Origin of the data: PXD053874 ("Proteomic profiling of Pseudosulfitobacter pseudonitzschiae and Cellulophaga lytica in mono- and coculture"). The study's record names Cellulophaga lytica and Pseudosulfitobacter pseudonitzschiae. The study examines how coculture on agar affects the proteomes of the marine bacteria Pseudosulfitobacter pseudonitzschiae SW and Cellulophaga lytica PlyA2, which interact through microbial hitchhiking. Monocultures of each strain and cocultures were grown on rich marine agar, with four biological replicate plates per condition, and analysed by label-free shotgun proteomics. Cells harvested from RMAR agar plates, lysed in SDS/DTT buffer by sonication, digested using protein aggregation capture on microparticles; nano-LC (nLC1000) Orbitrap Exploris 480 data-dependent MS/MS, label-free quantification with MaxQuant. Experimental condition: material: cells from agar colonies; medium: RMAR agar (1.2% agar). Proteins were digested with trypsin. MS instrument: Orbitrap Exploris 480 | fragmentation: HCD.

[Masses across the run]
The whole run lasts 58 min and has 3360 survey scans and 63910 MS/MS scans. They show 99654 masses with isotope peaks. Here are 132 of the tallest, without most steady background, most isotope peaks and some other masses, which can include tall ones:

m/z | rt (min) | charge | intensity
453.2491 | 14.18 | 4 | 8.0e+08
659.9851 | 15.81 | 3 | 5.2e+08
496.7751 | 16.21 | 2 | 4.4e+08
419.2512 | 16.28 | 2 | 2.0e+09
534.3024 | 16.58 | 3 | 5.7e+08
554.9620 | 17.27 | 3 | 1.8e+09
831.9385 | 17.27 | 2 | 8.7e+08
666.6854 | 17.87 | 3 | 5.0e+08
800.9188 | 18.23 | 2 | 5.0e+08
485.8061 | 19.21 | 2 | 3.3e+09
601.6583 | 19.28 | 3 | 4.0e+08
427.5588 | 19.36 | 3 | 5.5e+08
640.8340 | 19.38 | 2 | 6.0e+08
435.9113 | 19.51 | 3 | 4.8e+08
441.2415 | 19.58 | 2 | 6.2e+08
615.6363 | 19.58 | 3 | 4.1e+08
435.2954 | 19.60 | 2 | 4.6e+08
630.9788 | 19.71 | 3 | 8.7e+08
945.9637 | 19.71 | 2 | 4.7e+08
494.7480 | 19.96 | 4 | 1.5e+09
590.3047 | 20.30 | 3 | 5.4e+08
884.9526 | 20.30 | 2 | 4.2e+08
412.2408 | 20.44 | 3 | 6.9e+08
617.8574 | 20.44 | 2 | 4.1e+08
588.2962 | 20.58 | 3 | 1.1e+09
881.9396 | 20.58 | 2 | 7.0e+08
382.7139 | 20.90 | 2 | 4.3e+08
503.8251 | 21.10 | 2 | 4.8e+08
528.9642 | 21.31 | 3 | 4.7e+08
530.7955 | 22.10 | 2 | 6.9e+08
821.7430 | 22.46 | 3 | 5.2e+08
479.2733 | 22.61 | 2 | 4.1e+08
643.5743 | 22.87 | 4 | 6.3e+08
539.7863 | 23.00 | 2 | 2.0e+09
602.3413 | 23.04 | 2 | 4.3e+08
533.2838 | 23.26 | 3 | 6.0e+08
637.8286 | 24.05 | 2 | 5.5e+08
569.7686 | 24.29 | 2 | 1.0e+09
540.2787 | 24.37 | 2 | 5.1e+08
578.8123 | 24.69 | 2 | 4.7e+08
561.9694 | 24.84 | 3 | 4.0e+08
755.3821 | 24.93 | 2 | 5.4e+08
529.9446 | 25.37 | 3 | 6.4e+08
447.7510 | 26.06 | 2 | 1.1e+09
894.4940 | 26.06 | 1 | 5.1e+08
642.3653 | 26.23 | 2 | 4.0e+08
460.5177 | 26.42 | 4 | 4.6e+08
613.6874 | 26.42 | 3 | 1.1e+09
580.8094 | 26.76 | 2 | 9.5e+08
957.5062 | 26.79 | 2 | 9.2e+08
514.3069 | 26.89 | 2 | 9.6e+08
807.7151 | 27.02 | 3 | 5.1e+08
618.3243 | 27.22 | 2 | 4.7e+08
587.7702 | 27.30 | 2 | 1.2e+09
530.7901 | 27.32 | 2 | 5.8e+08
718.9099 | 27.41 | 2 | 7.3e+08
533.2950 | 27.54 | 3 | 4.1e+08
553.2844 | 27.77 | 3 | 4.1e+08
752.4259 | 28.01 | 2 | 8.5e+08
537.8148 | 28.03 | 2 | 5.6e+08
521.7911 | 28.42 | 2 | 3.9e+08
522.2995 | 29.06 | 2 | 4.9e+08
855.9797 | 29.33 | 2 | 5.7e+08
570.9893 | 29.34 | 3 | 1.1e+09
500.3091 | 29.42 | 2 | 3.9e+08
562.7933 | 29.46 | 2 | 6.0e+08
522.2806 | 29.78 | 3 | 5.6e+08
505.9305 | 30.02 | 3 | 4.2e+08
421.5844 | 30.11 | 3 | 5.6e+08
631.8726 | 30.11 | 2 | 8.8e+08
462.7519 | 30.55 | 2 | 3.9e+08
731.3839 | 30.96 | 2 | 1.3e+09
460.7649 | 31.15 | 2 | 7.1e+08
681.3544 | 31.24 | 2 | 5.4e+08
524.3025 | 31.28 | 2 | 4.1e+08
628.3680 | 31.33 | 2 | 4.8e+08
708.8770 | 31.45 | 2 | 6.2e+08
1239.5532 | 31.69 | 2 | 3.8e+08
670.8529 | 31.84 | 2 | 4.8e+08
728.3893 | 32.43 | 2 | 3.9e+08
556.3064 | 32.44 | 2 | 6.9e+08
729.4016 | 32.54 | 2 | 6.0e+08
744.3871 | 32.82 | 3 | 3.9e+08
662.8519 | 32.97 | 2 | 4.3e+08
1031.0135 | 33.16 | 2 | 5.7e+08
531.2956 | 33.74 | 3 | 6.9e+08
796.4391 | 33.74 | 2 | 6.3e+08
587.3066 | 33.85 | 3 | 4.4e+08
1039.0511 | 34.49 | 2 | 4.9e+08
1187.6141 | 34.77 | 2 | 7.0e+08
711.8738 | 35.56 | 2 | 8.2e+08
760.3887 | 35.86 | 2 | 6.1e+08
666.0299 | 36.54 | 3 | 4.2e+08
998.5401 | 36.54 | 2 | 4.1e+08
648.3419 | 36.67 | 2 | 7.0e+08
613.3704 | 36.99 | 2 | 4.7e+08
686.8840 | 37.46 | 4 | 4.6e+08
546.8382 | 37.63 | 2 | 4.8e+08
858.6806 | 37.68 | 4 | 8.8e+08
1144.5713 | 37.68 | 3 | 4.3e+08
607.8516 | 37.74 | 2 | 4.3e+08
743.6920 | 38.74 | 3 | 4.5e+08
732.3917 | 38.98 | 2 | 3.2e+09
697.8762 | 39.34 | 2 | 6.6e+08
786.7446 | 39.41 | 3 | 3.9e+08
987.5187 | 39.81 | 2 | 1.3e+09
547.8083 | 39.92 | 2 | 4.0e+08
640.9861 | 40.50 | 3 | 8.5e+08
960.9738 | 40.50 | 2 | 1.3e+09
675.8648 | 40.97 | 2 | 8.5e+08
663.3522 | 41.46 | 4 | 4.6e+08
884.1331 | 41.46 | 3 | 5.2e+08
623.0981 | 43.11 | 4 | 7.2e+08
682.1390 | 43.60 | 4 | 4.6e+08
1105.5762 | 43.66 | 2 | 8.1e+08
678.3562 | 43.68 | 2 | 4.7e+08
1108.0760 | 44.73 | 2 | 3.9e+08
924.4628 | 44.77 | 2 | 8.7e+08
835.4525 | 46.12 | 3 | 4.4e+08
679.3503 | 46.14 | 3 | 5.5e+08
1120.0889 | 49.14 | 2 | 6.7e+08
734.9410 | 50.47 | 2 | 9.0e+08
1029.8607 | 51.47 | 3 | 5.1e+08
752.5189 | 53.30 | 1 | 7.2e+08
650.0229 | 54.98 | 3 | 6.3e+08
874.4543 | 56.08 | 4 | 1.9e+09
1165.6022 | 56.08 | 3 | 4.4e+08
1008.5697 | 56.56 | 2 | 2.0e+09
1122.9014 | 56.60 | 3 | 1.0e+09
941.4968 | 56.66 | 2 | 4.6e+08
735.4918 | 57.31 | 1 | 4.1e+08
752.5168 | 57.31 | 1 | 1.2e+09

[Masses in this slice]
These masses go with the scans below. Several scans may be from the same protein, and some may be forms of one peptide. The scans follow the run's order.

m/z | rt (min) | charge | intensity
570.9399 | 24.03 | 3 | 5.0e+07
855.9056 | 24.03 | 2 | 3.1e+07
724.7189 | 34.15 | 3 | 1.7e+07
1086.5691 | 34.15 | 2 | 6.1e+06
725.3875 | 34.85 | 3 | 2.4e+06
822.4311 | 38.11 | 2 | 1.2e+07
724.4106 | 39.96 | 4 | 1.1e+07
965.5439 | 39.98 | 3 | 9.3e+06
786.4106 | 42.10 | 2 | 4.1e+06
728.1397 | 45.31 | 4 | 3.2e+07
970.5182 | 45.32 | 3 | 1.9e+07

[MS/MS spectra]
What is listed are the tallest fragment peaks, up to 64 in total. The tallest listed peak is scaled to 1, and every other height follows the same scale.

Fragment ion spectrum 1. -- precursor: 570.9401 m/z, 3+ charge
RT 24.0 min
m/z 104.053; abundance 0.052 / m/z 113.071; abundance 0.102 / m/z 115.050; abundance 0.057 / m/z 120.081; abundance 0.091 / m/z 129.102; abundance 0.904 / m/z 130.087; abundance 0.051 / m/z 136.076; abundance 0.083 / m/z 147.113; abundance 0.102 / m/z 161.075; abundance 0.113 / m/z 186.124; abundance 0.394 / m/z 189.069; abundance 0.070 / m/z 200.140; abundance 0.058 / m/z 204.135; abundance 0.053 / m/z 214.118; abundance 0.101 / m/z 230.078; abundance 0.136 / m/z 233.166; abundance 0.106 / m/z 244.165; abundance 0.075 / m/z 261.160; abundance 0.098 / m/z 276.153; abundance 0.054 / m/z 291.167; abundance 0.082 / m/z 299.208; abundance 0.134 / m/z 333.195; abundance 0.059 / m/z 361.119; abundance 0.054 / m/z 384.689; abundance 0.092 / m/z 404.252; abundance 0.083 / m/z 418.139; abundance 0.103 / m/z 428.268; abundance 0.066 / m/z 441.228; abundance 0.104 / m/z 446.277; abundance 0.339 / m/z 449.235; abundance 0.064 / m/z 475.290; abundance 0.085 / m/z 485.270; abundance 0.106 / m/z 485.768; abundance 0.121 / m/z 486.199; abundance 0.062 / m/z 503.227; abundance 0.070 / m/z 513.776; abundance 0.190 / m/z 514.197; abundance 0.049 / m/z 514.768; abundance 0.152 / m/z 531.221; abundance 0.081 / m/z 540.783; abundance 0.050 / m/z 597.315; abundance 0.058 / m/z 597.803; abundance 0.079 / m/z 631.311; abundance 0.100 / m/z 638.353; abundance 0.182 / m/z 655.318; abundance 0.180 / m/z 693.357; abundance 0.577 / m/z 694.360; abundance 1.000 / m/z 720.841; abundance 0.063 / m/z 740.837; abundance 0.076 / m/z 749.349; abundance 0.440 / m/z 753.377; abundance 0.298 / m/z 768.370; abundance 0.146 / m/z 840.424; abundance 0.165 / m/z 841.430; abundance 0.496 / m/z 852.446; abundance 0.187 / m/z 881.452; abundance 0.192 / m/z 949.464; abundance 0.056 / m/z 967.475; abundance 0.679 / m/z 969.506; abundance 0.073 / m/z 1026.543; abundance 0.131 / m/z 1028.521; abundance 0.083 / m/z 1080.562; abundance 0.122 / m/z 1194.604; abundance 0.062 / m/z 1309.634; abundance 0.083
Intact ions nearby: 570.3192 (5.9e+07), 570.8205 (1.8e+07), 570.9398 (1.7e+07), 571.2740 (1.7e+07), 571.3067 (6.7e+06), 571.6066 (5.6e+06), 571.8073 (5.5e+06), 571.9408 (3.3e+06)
Assignments:
  104.053 M immonium
  115.050 b2+
  129.102 y1-H2O+
  130.087 y1-NH3+
  136.076 Y immonium
  147.113 y1+
  186.124 a3+
  214.118 b3+
  276.153 y2+
  361.119 int MDN
  404.252 y3+
  418.139 int GMDN
  475.290 y4+
  540.783 y9++
  597.803 y10++
  638.353 y5+
  655.318 y11++
  720.841 y12++
  740.837 y13-NH3++
  749.349 y13++
  753.377 y6+
  852.446 y7+
  949.464 y8-H2O+
  967.475 y8+
  1080.562 y9+
  1194.604 y10+
  1309.634 y11+
Putative peptide: GGVGMDNIDVDYAKEK
P(correct): 99%
Close rivals: none found
Apparently also in the isolation window: IGKFPFSASGK, 2+, precursor 569.82. Ions: y2+ 204.135, y3+ 291.167, b3+ 299.208, b4+ 446.277, y5+ 449.235, y7+ 693.357, y8+ 840.424

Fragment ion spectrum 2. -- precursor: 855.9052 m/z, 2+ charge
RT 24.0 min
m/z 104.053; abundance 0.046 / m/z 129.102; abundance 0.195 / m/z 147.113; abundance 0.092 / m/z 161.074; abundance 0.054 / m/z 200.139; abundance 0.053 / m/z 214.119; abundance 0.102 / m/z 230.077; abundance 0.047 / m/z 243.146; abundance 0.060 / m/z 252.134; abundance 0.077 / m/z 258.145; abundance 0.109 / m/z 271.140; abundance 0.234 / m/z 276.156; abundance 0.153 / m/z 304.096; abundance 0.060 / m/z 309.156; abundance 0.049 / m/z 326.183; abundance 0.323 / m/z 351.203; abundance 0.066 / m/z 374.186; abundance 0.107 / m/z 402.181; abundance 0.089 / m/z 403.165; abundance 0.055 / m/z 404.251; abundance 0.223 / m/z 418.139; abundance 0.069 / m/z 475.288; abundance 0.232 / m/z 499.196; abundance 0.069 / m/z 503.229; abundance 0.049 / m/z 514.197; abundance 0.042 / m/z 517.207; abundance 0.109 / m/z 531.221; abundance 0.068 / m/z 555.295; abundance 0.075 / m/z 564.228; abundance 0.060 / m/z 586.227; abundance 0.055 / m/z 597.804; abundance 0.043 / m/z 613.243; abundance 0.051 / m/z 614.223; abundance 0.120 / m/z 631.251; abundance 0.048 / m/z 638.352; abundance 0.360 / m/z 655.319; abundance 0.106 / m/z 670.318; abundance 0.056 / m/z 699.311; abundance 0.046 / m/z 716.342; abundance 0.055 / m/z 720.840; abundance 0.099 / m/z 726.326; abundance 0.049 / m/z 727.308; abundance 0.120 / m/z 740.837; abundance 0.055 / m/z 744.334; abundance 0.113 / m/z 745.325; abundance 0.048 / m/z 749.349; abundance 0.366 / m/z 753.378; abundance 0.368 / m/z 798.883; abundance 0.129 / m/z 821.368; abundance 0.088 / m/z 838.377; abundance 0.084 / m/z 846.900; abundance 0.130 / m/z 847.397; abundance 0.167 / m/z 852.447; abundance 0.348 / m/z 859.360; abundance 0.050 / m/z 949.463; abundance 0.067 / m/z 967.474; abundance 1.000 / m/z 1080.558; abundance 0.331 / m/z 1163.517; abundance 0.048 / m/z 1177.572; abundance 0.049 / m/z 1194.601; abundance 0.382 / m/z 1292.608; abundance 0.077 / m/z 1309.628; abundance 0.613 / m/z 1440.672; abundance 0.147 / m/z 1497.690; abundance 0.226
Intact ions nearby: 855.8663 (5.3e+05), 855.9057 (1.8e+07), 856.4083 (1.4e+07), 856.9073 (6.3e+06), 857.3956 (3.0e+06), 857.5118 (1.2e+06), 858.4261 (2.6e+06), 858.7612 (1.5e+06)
Same neutral mass as scan 1, at another charge and at about the same time. Recurring here: that scan's y8+, y9+, y10+, y10++, y11+, y11++, y12++ and y13++.
Assignments:
  104.053 M immonium
  129.102 y1-H2O+
  147.113 y1+
  200.139 int AK
  214.119 b3+
  230.077 int DN
  243.146 a4+
  258.145 y2-H2O+
  271.140 b4+
  276.156 y2+
  304.096 int GMD
  374.186 a5+
  402.181 b5+
  403.165 int VGMD
  404.251 y3+
  418.139 int GMDN
  475.288 y4+
  499.196 b6-H2O+
  517.207 b6+
  597.804 y10++
  613.243 b7-H2O+
  614.223 b7-NH3+
  631.251 b7+
  638.352 y5+
  655.319 y11++
  716.342 a8+
  720.840 y12++
  726.326 b8-H2O+
  727.308 b8-NH3+
  740.837 y13-NH3++
  744.334 b8+
  749.349 y13++
  753.378 y6+
  798.883 y14++
  846.900 p-H2O++
  847.397 p-NH3++
  852.447 y7+
  859.360 b9+
  949.463 y8-H2O+
  967.474 y8+
  1080.558 y9+
  1177.572 y10-NH3+
  1194.601 y10+
  1292.608 y11-NH3+
  1309.628 y11+
  1440.672 y12+
  1497.690 y13+
Putative peptide: GGVGMDNIDVDYAKEK
P(correct): 99%
Close rivals: none found

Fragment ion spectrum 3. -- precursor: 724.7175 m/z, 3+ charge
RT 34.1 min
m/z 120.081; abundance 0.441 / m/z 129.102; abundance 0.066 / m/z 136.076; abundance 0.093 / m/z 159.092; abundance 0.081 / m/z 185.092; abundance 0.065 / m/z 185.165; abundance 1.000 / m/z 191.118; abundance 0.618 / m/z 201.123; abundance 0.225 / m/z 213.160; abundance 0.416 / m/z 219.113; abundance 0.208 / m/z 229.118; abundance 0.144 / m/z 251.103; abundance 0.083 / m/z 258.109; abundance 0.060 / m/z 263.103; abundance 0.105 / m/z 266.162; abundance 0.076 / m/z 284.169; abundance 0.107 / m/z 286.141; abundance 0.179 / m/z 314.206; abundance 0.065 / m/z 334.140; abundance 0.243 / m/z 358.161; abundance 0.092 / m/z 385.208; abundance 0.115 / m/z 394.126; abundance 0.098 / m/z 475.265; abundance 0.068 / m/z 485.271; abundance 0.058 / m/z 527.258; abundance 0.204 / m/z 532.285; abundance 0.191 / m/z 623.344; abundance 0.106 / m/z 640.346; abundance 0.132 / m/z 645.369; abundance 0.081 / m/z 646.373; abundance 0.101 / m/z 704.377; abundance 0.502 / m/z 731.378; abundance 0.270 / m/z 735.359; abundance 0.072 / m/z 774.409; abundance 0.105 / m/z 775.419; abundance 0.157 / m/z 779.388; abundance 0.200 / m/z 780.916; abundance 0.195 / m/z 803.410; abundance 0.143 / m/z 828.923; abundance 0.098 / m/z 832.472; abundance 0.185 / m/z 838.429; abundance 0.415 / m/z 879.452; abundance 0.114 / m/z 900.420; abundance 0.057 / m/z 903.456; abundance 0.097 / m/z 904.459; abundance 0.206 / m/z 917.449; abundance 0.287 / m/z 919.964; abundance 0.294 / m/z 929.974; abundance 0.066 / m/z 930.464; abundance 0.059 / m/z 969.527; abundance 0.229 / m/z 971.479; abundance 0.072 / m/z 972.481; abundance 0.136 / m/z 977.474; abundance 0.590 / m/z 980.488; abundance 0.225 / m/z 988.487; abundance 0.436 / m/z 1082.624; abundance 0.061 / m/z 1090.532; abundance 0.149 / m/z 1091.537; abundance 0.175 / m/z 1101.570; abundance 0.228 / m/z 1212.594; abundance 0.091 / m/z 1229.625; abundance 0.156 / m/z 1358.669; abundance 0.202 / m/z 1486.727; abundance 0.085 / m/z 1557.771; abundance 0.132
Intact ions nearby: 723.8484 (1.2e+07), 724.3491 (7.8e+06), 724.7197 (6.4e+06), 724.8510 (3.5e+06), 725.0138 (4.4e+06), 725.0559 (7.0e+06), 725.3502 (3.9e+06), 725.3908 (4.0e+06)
Assignments:
  129.102 y1-H2O+
  136.076 Y immonium
  185.165 a2+
  213.160 b2+
  266.162 y2-H2O+
  284.169 y2+
  314.206 b3+
  527.258 y4+
  640.346 y5+
  735.359 y12-NH3++
  779.388 y13++
  803.410 y6+
  828.923 y14++
  879.452 y15++
  900.420 y7-NH3+
  917.449 y7+
  929.974 y16++
  971.479 y17-H2O++
  980.488 y17++
  988.487 y8+
  1101.570 y9+
  1212.594 y10-NH3+
  1229.625 y10+
  1358.669 y11+
  1486.727 y12+
  1557.771 y13+
Putative peptide: VITTTVAQEQLANYINEHK
P(correct): 99%
Close rivals: none found
Apparently also in the isolation window: DLEWEELGGGVSR, 2+, precursor 723.85. Ions: b2+ 229.118, b3+ 358.161, y5+ 475.265, y6+ 532.285, y7+ 645.369, y8+ 774.409, y9+ 903.456

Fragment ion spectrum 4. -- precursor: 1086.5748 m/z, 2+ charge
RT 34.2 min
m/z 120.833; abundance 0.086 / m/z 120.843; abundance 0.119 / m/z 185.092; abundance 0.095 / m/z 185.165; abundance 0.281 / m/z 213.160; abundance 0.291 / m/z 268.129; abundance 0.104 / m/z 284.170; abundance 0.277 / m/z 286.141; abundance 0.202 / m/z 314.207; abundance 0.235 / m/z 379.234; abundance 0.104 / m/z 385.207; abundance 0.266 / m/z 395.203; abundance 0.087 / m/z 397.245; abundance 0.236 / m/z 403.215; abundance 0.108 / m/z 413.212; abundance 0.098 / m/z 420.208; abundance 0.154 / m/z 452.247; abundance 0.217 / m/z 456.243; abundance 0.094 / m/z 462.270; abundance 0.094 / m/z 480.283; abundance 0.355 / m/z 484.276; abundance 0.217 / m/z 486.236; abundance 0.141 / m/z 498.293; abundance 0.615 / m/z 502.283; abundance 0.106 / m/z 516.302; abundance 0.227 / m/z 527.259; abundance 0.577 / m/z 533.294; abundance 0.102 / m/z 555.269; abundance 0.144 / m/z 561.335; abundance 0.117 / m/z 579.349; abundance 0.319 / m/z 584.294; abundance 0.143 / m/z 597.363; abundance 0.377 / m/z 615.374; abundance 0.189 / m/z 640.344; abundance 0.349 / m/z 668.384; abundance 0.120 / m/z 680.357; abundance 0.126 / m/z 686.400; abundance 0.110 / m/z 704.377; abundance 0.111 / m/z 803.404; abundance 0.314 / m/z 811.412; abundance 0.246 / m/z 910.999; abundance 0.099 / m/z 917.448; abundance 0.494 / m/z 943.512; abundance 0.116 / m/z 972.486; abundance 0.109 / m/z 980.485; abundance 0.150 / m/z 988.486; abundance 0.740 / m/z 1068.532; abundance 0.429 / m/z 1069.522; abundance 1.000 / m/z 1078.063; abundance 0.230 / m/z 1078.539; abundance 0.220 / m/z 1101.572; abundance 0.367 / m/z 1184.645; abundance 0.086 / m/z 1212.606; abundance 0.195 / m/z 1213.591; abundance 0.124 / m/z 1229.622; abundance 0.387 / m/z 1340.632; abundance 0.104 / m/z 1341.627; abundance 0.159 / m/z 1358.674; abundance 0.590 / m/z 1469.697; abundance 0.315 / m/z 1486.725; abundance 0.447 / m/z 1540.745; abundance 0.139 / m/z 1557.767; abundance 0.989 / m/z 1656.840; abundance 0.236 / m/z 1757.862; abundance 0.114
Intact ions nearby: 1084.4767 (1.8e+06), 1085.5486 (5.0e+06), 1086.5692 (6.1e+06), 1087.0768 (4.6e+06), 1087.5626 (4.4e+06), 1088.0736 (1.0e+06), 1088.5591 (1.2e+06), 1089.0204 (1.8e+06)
The same neutral mass as scan 3, in a different charge state and at about the same time. Shared peaks include that scan's y7+, y8+, y9+, y10+, y11+, y12+, y13+ and y17++.
Assignments:
  185.165 a2+
  213.160 b2+
  284.170 y2+
  314.207 b3+
  395.203 y3-H2O+
  397.245 b4-H2O+
  413.212 y3+
  498.293 b5-H2O+
  516.302 b5+
  527.259 y4+
  597.363 b6-H2O+
  615.374 b6+
  640.344 y5+
  686.400 b7+
  803.404 y6+
  917.448 y7+
  943.512 b9+
  980.485 y17++
  988.486 y8+
  1078.063 p-NH3++
  1101.572 y9+
  1184.645 b11+
  1212.606 y10-NH3+
  1229.622 y10+
  1341.627 y11-NH3+
  1358.674 y11+
  1469.697 y12-NH3+
  1486.725 y12+
  1540.745 y13-NH3+
  1557.767 y13+
  1656.840 y14+
  1757.862 y15+
Putative peptide: VITTTVAQEQLANYINEHK
P(correct): 99%
Close rivals: none found

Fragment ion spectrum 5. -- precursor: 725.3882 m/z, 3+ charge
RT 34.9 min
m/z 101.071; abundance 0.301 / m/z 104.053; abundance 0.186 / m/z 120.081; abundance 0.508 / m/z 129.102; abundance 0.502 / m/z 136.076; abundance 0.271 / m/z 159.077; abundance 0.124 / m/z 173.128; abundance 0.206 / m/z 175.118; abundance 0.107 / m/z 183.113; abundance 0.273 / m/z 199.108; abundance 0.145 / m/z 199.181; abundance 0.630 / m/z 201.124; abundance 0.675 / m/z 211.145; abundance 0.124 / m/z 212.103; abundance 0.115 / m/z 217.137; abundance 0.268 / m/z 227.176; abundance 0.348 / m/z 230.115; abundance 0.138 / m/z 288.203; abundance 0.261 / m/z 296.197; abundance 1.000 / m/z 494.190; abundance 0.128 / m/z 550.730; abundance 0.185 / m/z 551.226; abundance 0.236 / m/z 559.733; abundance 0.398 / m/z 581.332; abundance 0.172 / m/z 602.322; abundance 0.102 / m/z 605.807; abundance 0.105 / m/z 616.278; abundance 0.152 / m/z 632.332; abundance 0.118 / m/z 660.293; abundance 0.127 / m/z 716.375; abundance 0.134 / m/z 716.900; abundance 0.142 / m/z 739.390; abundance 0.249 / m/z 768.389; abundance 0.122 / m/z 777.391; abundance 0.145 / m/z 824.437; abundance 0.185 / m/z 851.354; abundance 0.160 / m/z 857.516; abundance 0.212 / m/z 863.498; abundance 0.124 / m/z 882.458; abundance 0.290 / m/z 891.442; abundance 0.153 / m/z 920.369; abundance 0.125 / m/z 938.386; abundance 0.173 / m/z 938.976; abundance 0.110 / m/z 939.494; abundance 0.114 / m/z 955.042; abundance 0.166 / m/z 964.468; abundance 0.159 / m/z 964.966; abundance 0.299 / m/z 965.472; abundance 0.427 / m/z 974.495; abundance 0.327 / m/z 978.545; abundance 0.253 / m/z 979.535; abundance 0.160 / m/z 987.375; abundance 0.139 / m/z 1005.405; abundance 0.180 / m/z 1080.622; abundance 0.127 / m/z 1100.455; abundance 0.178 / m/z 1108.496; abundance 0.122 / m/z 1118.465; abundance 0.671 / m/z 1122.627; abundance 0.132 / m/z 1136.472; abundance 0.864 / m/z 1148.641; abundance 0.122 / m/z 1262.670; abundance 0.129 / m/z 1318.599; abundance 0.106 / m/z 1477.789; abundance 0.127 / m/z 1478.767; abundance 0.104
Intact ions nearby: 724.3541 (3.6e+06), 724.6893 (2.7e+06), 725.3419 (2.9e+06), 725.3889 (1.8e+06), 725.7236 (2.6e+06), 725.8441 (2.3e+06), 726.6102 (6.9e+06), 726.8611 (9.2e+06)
Assignments:
  101.071 Q immonium
  120.081 F immonium
  129.102 y1-H2O+
  199.181 a2+
  227.176 b2+
  739.390 y14++
  824.437 y16++
  863.498 y8+
  938.976 y18++
  965.472 y19-H2O++
  974.495 y19++
  978.545 y9+
  1148.641 y11+
  1262.670 y12+
  1477.789 y14+
  1478.767 b15-NH3+
Putative peptide: ILANDGISQNGIDALEKAGFK
P(correct): 90%
Close rivals: none found

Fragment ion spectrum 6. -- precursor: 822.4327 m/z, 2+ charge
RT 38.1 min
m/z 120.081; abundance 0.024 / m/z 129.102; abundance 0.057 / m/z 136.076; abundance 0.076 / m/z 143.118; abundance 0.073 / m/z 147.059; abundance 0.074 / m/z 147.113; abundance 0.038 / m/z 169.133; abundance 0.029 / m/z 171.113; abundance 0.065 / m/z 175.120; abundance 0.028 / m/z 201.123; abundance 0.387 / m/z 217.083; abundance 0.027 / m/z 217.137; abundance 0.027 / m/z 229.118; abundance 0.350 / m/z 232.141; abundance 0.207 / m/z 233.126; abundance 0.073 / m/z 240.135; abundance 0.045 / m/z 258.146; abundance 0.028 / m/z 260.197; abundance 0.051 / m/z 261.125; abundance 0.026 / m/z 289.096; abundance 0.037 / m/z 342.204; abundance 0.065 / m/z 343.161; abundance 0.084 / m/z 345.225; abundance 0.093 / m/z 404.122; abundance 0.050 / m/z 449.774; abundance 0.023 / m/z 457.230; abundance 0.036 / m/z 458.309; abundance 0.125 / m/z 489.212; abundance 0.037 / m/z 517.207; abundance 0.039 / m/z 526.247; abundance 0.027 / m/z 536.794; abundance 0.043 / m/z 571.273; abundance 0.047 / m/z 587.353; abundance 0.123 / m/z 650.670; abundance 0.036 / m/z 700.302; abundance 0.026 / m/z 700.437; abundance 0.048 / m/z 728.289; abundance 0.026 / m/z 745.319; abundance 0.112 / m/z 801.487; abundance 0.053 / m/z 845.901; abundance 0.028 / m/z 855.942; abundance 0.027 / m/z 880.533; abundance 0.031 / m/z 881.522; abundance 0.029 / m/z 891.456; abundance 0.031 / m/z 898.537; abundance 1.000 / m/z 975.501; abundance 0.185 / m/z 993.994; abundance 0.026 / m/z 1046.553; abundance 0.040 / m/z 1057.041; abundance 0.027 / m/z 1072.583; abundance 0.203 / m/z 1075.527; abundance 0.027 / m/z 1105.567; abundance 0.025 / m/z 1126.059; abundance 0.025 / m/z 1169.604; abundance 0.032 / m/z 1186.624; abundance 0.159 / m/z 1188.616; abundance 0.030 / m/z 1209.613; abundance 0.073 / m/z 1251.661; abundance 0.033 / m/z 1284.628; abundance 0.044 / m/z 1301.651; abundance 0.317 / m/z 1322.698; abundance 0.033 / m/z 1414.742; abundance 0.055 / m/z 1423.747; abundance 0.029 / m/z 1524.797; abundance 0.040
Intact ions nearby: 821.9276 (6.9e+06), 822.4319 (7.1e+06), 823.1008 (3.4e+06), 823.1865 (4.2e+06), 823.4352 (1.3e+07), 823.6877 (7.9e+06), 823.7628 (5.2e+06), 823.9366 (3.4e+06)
Assignments:
  143.118 int IG-CO
  171.113 int IG
  175.120 y1+
  201.123 a2+
  229.118 b2+
  232.141 y2+
  289.096 int NC[+71.0371]
  342.204 b3+
  343.161 int IDN
  345.225 y3+
  404.122 int DNC[+71.0371]
  449.774 y8++
  457.230 b4+
  458.309 y4+
  517.207 int IDNC[+71.0371]
  536.794 y9++
  571.273 b5+
  587.353 y5+
  700.437 y6+
  728.289 b6-NH3+
  745.319 b6+
  801.487 y7+
  880.533 y8-H2O+
  898.537 y8+
  1072.583 y9+
  1169.604 y10-NH3+
  1186.624 y10+
  1284.628 y11-NH3+
  1301.651 y11+
  1414.742 y12+
Putative peptide: DIIDNC[+71.0371]PTLELIGR with an M+1 precursor
P(correct): 90%
Close rivals: none found

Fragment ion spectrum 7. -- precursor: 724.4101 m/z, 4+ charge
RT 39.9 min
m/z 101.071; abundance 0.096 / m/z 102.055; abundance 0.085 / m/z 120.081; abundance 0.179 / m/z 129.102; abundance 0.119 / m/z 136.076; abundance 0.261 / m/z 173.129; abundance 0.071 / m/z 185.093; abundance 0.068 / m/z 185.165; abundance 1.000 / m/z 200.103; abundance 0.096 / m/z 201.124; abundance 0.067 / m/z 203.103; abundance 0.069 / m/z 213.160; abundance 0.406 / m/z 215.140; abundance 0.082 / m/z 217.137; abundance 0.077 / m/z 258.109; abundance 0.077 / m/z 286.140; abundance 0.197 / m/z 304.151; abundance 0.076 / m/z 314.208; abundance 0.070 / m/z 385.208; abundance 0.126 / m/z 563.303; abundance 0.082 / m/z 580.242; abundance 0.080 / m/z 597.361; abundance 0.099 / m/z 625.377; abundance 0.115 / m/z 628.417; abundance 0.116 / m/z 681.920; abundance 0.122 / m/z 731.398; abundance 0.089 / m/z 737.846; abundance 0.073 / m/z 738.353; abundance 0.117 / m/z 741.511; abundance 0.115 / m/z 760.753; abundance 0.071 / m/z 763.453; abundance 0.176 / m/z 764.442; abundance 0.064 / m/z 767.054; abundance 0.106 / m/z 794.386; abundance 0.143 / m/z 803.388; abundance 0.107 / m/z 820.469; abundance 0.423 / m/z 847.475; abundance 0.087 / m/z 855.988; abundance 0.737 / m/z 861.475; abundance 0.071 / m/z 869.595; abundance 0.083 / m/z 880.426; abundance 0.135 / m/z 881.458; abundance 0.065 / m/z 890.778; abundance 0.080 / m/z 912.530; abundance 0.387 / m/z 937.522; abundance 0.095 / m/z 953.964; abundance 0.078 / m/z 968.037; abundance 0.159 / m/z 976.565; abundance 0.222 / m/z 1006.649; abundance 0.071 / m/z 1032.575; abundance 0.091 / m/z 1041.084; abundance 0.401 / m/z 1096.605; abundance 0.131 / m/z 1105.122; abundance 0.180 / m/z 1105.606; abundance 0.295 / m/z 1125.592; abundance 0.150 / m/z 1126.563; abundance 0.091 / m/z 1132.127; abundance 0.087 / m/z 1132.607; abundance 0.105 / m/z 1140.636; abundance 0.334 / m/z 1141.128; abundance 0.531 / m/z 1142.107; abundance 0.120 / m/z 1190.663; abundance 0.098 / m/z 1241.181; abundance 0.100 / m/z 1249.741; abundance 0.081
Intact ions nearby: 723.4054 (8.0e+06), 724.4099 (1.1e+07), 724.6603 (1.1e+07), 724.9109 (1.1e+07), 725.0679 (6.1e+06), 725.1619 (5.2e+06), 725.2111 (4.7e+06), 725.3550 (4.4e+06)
Relative to scan 4, the neutral mass is about 722.48 Da heavier. Recurring here: that scan's b2+ and b3+. Moved by the same mass: that scan's y2+ to 1006.649 (y9+ here), y4+ to 1249.741 (y11+ here).
Assignments:
  101.071 Q immonium
  102.055 E immonium
  136.076 Y immonium
  173.129 int TV-CO
  185.093 int TT-H2O
  185.165 a2+
  200.103 int AQ
  201.124 int TV
  203.103 int TT
  213.160 b2+
  215.140 int IT
  258.109 int QE
  286.140 int TTT-H2O
  304.151 int TTT
  314.208 b3+
  597.361 b6-H2O+
  625.377 y11++
  628.417 y6+
  681.920 y12++
  741.511 y7+
  760.753 y20+++
  763.453 y13++
  820.469 y14++
  847.475 y15-NH3++
  855.988 y15++
  869.595 y8+
  912.530 y16++
  968.037 y17-NH3++
  976.565 y17++
  1006.649 y9+
  1032.575 y18-NH3++
  1041.084 y18++
  1096.605 y19-NH3++
  1105.122 y19++
  1125.592 b20-NH3++
  1132.127 y20-NH3++
  1140.636 y20++
  1141.128 y20++ M+1
  1249.741 y11+
Putative peptide: VITTTVAQEQLANYINEHKIAGLIVR
P(correct): 99%
Close rivals: none found

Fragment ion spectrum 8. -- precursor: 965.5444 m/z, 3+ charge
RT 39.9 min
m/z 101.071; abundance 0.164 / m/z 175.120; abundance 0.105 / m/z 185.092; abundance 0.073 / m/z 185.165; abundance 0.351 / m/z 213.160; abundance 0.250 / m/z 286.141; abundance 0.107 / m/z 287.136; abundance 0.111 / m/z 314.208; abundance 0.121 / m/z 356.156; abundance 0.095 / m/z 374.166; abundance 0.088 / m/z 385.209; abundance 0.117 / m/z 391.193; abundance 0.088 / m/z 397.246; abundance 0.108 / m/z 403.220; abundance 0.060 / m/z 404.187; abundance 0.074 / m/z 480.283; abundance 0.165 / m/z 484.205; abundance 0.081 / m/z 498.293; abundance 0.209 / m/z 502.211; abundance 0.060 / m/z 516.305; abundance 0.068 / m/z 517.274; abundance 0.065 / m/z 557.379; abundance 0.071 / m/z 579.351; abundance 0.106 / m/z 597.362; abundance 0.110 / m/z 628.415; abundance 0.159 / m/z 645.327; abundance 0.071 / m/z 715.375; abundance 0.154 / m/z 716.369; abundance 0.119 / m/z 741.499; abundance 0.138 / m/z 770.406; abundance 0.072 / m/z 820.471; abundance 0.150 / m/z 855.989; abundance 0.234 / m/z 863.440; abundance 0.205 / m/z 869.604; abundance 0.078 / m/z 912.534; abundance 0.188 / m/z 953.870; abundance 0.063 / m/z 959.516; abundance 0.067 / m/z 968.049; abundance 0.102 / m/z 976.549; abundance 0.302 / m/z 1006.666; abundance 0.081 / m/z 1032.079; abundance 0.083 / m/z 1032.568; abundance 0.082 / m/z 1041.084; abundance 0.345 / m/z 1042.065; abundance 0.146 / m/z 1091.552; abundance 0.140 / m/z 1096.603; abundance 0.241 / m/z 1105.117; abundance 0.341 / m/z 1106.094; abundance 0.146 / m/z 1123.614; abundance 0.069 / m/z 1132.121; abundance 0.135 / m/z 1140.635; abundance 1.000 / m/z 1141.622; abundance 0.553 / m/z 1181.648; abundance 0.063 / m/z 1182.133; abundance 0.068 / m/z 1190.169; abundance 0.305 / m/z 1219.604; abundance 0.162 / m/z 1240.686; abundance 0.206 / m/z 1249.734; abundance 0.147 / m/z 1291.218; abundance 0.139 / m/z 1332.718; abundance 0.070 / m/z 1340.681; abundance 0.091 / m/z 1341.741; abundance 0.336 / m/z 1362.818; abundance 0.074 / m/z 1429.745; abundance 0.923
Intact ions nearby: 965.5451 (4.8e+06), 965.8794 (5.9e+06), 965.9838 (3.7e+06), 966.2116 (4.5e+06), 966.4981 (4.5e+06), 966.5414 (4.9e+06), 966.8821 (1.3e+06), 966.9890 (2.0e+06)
Same neutral mass as scan 7, at another charge and at about the same time. The peaks in common include that scan's y11+, y14++, y15++, y16++, y17++, y18++, y19++ and y20++.
Assignments:
  101.071 Q immonium
  175.120 y1+
  185.165 a2+
  213.160 b2+
  314.208 b3+
  397.246 b4-H2O+
  403.220 int TTTV
  498.293 b5-H2O+
  516.305 b5+
  557.379 y5+
  597.362 b6-H2O+
  628.415 y6+
  741.499 y7+
  820.471 y14++
  855.989 y15++
  869.604 y8+
  912.534 y16++
  968.049 y17-NH3++
  976.549 y17++
  1006.666 y9+
  1032.079 y18-H2O++
  1032.568 y18-NH3++
  1041.084 y18++
  1096.603 y19-NH3++
  1105.117 y19++
  1132.121 y20-NH3++
  1140.635 y20++
  1181.648 y21-NH3++
  1190.169 y21++
  1240.686 y22++
  1249.734 y11+
  1291.218 y23++
  1332.718 y24-H2O++
  1341.741 y24++
  1362.818 y12+
Putative peptide: VITTTVAQEQLANYINEHKIAGLIVR
P(correct): 99%
Close rivals: none found
Apparently also in the isolation window: SAQSQPIQDIFAQINDR, 2+, precursor 965.99. Ions: b3+ 287.136, b4+ 374.166, y3+ 404.187, y4+ 517.274, y6+ 716.369, y7+ 863.440, y9+ 1091.552, y10+ 1219.604, y12+ 1429.745

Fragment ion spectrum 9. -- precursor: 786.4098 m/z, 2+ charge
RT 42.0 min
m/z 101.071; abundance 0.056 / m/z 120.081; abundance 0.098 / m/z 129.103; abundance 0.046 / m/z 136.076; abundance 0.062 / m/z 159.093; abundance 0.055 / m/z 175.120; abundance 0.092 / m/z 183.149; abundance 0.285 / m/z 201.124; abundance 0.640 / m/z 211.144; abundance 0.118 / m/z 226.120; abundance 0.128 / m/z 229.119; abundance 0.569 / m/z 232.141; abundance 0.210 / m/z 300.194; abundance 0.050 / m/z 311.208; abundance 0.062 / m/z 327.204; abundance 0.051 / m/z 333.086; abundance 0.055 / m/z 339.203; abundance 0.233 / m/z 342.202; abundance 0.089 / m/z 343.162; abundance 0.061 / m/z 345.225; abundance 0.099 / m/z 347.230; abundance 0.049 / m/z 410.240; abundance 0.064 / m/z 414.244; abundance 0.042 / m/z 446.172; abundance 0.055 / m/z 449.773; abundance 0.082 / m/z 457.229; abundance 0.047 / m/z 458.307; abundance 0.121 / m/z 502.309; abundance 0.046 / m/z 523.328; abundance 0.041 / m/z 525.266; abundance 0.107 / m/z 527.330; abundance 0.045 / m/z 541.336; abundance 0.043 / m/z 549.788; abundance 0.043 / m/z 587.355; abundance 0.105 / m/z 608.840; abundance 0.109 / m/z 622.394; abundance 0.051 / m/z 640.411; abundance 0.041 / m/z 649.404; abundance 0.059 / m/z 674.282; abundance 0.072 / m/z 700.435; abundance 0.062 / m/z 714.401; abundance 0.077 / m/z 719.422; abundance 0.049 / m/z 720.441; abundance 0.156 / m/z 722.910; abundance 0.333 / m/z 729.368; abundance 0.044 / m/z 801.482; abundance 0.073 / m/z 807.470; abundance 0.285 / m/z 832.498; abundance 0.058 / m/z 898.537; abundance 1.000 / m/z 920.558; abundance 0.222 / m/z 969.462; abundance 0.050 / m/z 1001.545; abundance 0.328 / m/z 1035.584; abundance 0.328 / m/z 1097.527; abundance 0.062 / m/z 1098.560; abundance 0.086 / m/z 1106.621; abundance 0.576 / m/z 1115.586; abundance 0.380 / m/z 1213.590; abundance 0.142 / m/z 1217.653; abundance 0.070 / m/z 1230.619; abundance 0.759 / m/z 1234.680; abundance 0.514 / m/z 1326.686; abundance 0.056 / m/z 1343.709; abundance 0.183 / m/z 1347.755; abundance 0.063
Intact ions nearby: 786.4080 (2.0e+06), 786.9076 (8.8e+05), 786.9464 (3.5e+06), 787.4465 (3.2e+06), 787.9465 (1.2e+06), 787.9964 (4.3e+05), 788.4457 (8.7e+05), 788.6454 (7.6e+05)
Assignments:
  175.120 y1+
  201.124 a2+
  229.119 b2+
  232.141 y2+
  333.086 int DNC
  342.202 b3+
  343.162 int IDN
  345.225 y3+
  446.172 int IDNC
  449.773 y8++
  457.229 b4+
  458.307 y4+
  549.788 y10-NH3++
  587.355 y5+
  674.282 b6+
  700.435 y6+
  801.482 y7+
  898.537 y8+
  1001.545 y9+
  1098.560 y10-NH3+
  1115.586 y10+
  1213.590 y11-NH3+
  1230.619 y11+
  1326.686 y12-NH3+
  1343.709 y12+
Putative peptide: DIIDNCPTLELIGR
P(correct): 90%
Close rivals: none found

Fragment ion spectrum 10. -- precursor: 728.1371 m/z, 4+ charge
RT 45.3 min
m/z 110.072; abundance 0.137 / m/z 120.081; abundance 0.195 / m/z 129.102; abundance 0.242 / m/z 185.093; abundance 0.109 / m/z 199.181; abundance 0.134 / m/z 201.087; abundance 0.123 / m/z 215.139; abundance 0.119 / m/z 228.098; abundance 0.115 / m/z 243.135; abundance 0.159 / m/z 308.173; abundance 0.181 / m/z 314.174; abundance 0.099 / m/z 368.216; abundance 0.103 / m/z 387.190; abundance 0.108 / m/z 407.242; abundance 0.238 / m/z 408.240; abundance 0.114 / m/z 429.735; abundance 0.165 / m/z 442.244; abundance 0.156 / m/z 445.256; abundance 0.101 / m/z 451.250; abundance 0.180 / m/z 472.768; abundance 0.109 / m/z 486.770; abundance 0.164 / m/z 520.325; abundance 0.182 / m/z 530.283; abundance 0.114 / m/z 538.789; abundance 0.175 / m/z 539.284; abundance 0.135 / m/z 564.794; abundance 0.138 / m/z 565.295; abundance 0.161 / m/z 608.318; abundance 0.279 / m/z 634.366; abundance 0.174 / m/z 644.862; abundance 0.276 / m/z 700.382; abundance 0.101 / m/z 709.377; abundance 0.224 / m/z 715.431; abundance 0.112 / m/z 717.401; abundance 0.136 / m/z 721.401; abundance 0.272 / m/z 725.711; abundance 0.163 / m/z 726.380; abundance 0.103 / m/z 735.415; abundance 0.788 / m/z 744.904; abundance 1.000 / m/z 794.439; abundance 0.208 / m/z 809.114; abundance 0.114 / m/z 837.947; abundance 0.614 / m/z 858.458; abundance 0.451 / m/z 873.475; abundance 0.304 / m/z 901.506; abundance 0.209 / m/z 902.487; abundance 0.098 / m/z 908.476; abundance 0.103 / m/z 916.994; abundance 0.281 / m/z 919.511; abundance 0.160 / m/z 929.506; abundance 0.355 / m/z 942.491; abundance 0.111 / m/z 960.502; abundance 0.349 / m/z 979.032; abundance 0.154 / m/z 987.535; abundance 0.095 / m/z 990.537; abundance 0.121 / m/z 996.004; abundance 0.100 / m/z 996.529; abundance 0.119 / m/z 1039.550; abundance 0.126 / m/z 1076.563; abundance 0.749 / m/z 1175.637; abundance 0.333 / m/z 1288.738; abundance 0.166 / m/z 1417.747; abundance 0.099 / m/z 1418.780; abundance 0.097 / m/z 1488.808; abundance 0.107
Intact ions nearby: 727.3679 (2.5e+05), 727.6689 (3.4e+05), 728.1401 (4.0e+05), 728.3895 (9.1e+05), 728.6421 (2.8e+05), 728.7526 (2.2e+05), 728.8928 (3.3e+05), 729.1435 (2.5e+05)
Assignments:
  110.072 H immonium
  120.081 F immonium
  185.093 int PS
  201.087 int AE
  215.139 int EL-CO
  243.135 int EL
  308.173 b3+
  314.174 int AEL
  368.216 b7++
  387.190 int SVAE
  407.242 b4+
  429.735 y7++
  445.256 y4+
  451.250 b9-H2O++
  486.770 b10-H2O++
  520.325 b5+
  530.283 b11-H2O++
  538.789 y9++
  539.284 b11++
  608.318 y5+
  634.366 b6+
  644.862 y11++
  700.382 y12-H2O++
  709.377 y12++
  717.401 b7-H2O+
  721.401 y6+
  725.711 y21+++
  735.415 b7+
  744.904 y13++
  794.439 y14++
  837.947 y15++
  858.458 y7+
  873.475 y16++
  901.506 b9-H2O+
  902.487 b9-NH3+
  908.476 b19-H2O++
  916.994 y17++
  919.511 b9+
  929.506 y8+
  960.502 y18++
  990.537 b10+
  996.004 y19++
  1039.550 y20++
  1076.563 y9+
  1175.637 y10+
  1288.738 y11+
  1417.747 y12+
  1488.808 y13+
Putative peptide: GLHVINTPSASSASVAELVFAHLYNGVR
P(correct): 99%
Close rivals: none found

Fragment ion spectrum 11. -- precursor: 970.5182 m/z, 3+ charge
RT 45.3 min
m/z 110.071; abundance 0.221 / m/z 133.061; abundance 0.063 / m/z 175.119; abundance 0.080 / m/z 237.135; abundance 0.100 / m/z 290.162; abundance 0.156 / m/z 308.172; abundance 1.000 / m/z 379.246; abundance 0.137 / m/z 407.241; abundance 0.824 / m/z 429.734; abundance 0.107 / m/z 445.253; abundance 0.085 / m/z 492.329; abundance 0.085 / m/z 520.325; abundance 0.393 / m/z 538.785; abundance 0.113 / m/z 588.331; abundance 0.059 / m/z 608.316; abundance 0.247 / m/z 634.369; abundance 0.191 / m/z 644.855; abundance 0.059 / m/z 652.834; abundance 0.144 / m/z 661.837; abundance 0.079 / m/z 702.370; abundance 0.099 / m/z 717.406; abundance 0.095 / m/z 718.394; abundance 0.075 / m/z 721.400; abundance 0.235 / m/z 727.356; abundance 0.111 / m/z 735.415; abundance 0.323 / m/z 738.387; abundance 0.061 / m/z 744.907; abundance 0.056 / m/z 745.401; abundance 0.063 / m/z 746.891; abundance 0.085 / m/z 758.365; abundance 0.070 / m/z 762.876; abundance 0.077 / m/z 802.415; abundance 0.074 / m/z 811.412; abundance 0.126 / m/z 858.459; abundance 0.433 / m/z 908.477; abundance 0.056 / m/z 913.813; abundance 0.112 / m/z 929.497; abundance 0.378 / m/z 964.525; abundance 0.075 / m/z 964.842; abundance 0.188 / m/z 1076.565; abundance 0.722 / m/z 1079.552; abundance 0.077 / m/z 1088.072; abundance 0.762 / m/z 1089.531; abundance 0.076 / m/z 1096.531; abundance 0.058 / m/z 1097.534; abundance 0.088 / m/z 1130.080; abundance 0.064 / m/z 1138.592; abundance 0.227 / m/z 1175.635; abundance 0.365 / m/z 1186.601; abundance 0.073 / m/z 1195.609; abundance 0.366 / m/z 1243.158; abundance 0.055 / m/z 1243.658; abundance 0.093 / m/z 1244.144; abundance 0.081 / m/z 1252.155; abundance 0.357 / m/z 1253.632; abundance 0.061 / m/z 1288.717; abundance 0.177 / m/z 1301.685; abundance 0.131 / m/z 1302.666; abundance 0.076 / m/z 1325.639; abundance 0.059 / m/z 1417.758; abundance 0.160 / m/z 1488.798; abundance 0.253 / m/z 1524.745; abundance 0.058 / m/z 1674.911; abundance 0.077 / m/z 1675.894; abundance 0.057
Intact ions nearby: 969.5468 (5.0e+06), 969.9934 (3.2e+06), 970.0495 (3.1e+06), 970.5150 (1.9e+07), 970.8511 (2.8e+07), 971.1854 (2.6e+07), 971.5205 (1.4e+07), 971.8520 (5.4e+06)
Same neutral mass as scan 10, in a different charge state and at about the same time. The peaks in common include that scan's y8+, y9+, y9++, y10+, y11+, y12+, y13+ and y13++.
Assignments:
  110.071 H immonium
  175.119 y1+
  237.135 int HV
  290.162 b3-H2O+
  308.172 b3+
  379.246 a4+
  407.241 b4+
  429.734 y7++
  445.253 y4+
  492.329 a5+
  520.325 b5+
  538.785 y9++
  608.316 y5+
  634.369 b6+
  652.834 b14-H2O++
  661.837 b14++
  702.370 b15-H2O++
  717.406 b7-H2O+
  718.394 b7-NH3+
  721.400 y6+
  735.415 b7+
  744.907 y13++
  746.891 b16++
  802.415 b17-H2O++
  811.412 b17++
  858.459 y7+
  908.477 b19-H2O++
  913.813 y26+++
  929.497 y8+
  964.842 p-NH3+++
  1076.565 y9+
  1079.552 y21-NH3++
  1088.072 y21++
  1130.080 y22-NH3++
  1138.592 y22++
  1175.635 y10+
  1186.601 y23-H2O++
  1195.609 y23++
  1243.158 y24-H2O++
  1243.658 y24-H2O++ M+1
  1252.155 y24++
  1288.717 y11+
  1301.685 y25++
  1417.758 y12+
  1488.798 y13+
  1674.911 y15+
Putative peptide: GLHVINTPSASSASVAELVFAHLYNGVR
P(correct): 99%
Close rivals: none found

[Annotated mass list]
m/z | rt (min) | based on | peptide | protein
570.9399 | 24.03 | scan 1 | GGVGMDNIDVDYAKEK | Phosphoglycerate dehydrogenase (F0RCS6)
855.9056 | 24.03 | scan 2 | GGVGMDNIDVDYAKEK | Phosphoglycerate dehydrogenase (F0RCS6)
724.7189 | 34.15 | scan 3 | VITTTVAQEQLANYINEHK | Phosphoglycerate dehydrogenase (F0RCS6)
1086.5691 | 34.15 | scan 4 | VITTTVAQEQLANYINEHK | Phosphoglycerate dehydrogenase (F0RCS6)
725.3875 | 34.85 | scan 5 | ILANDGISQNGIDALEKAGFK | Phosphoglycerate dehydrogenase (F0RCS6)
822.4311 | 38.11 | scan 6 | DIIDNC[+71.0371]PTLELIGR with an M+1 precursor | Phosphoglycerate dehydrogenase (F0RCS6)
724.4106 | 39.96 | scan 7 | VITTTVAQEQLANYINEHKIAGLIVR | Phosphoglycerate dehydrogenase (F0RCS6)
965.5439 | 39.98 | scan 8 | VITTTVAQEQLANYINEHKIAGLIVR | Phosphoglycerate dehydrogenase (F0RCS6)
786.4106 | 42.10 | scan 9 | DIIDNCPTLELIGR | Phosphoglycerate dehydrogenase (F0RCS6)
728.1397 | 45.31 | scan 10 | GLHVINTPSASSASVAELVFAHLYNGVR | Phosphoglycerate dehydrogenase (F0RCS6)
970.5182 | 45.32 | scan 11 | GLHVINTPSASSASVAELVFAHLYNGVR | Phosphoglycerate dehydrogenase (F0RCS6)

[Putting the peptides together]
- Scans 1, 2, 3, 4, 5, 6, 7, 8, 9, 10 and 11: 6 peptides of Phosphoglycerate dehydrogenase (Celly_2991, F0RCS6). These scans cover residues 4-50 and 58-115 of its 317 residues.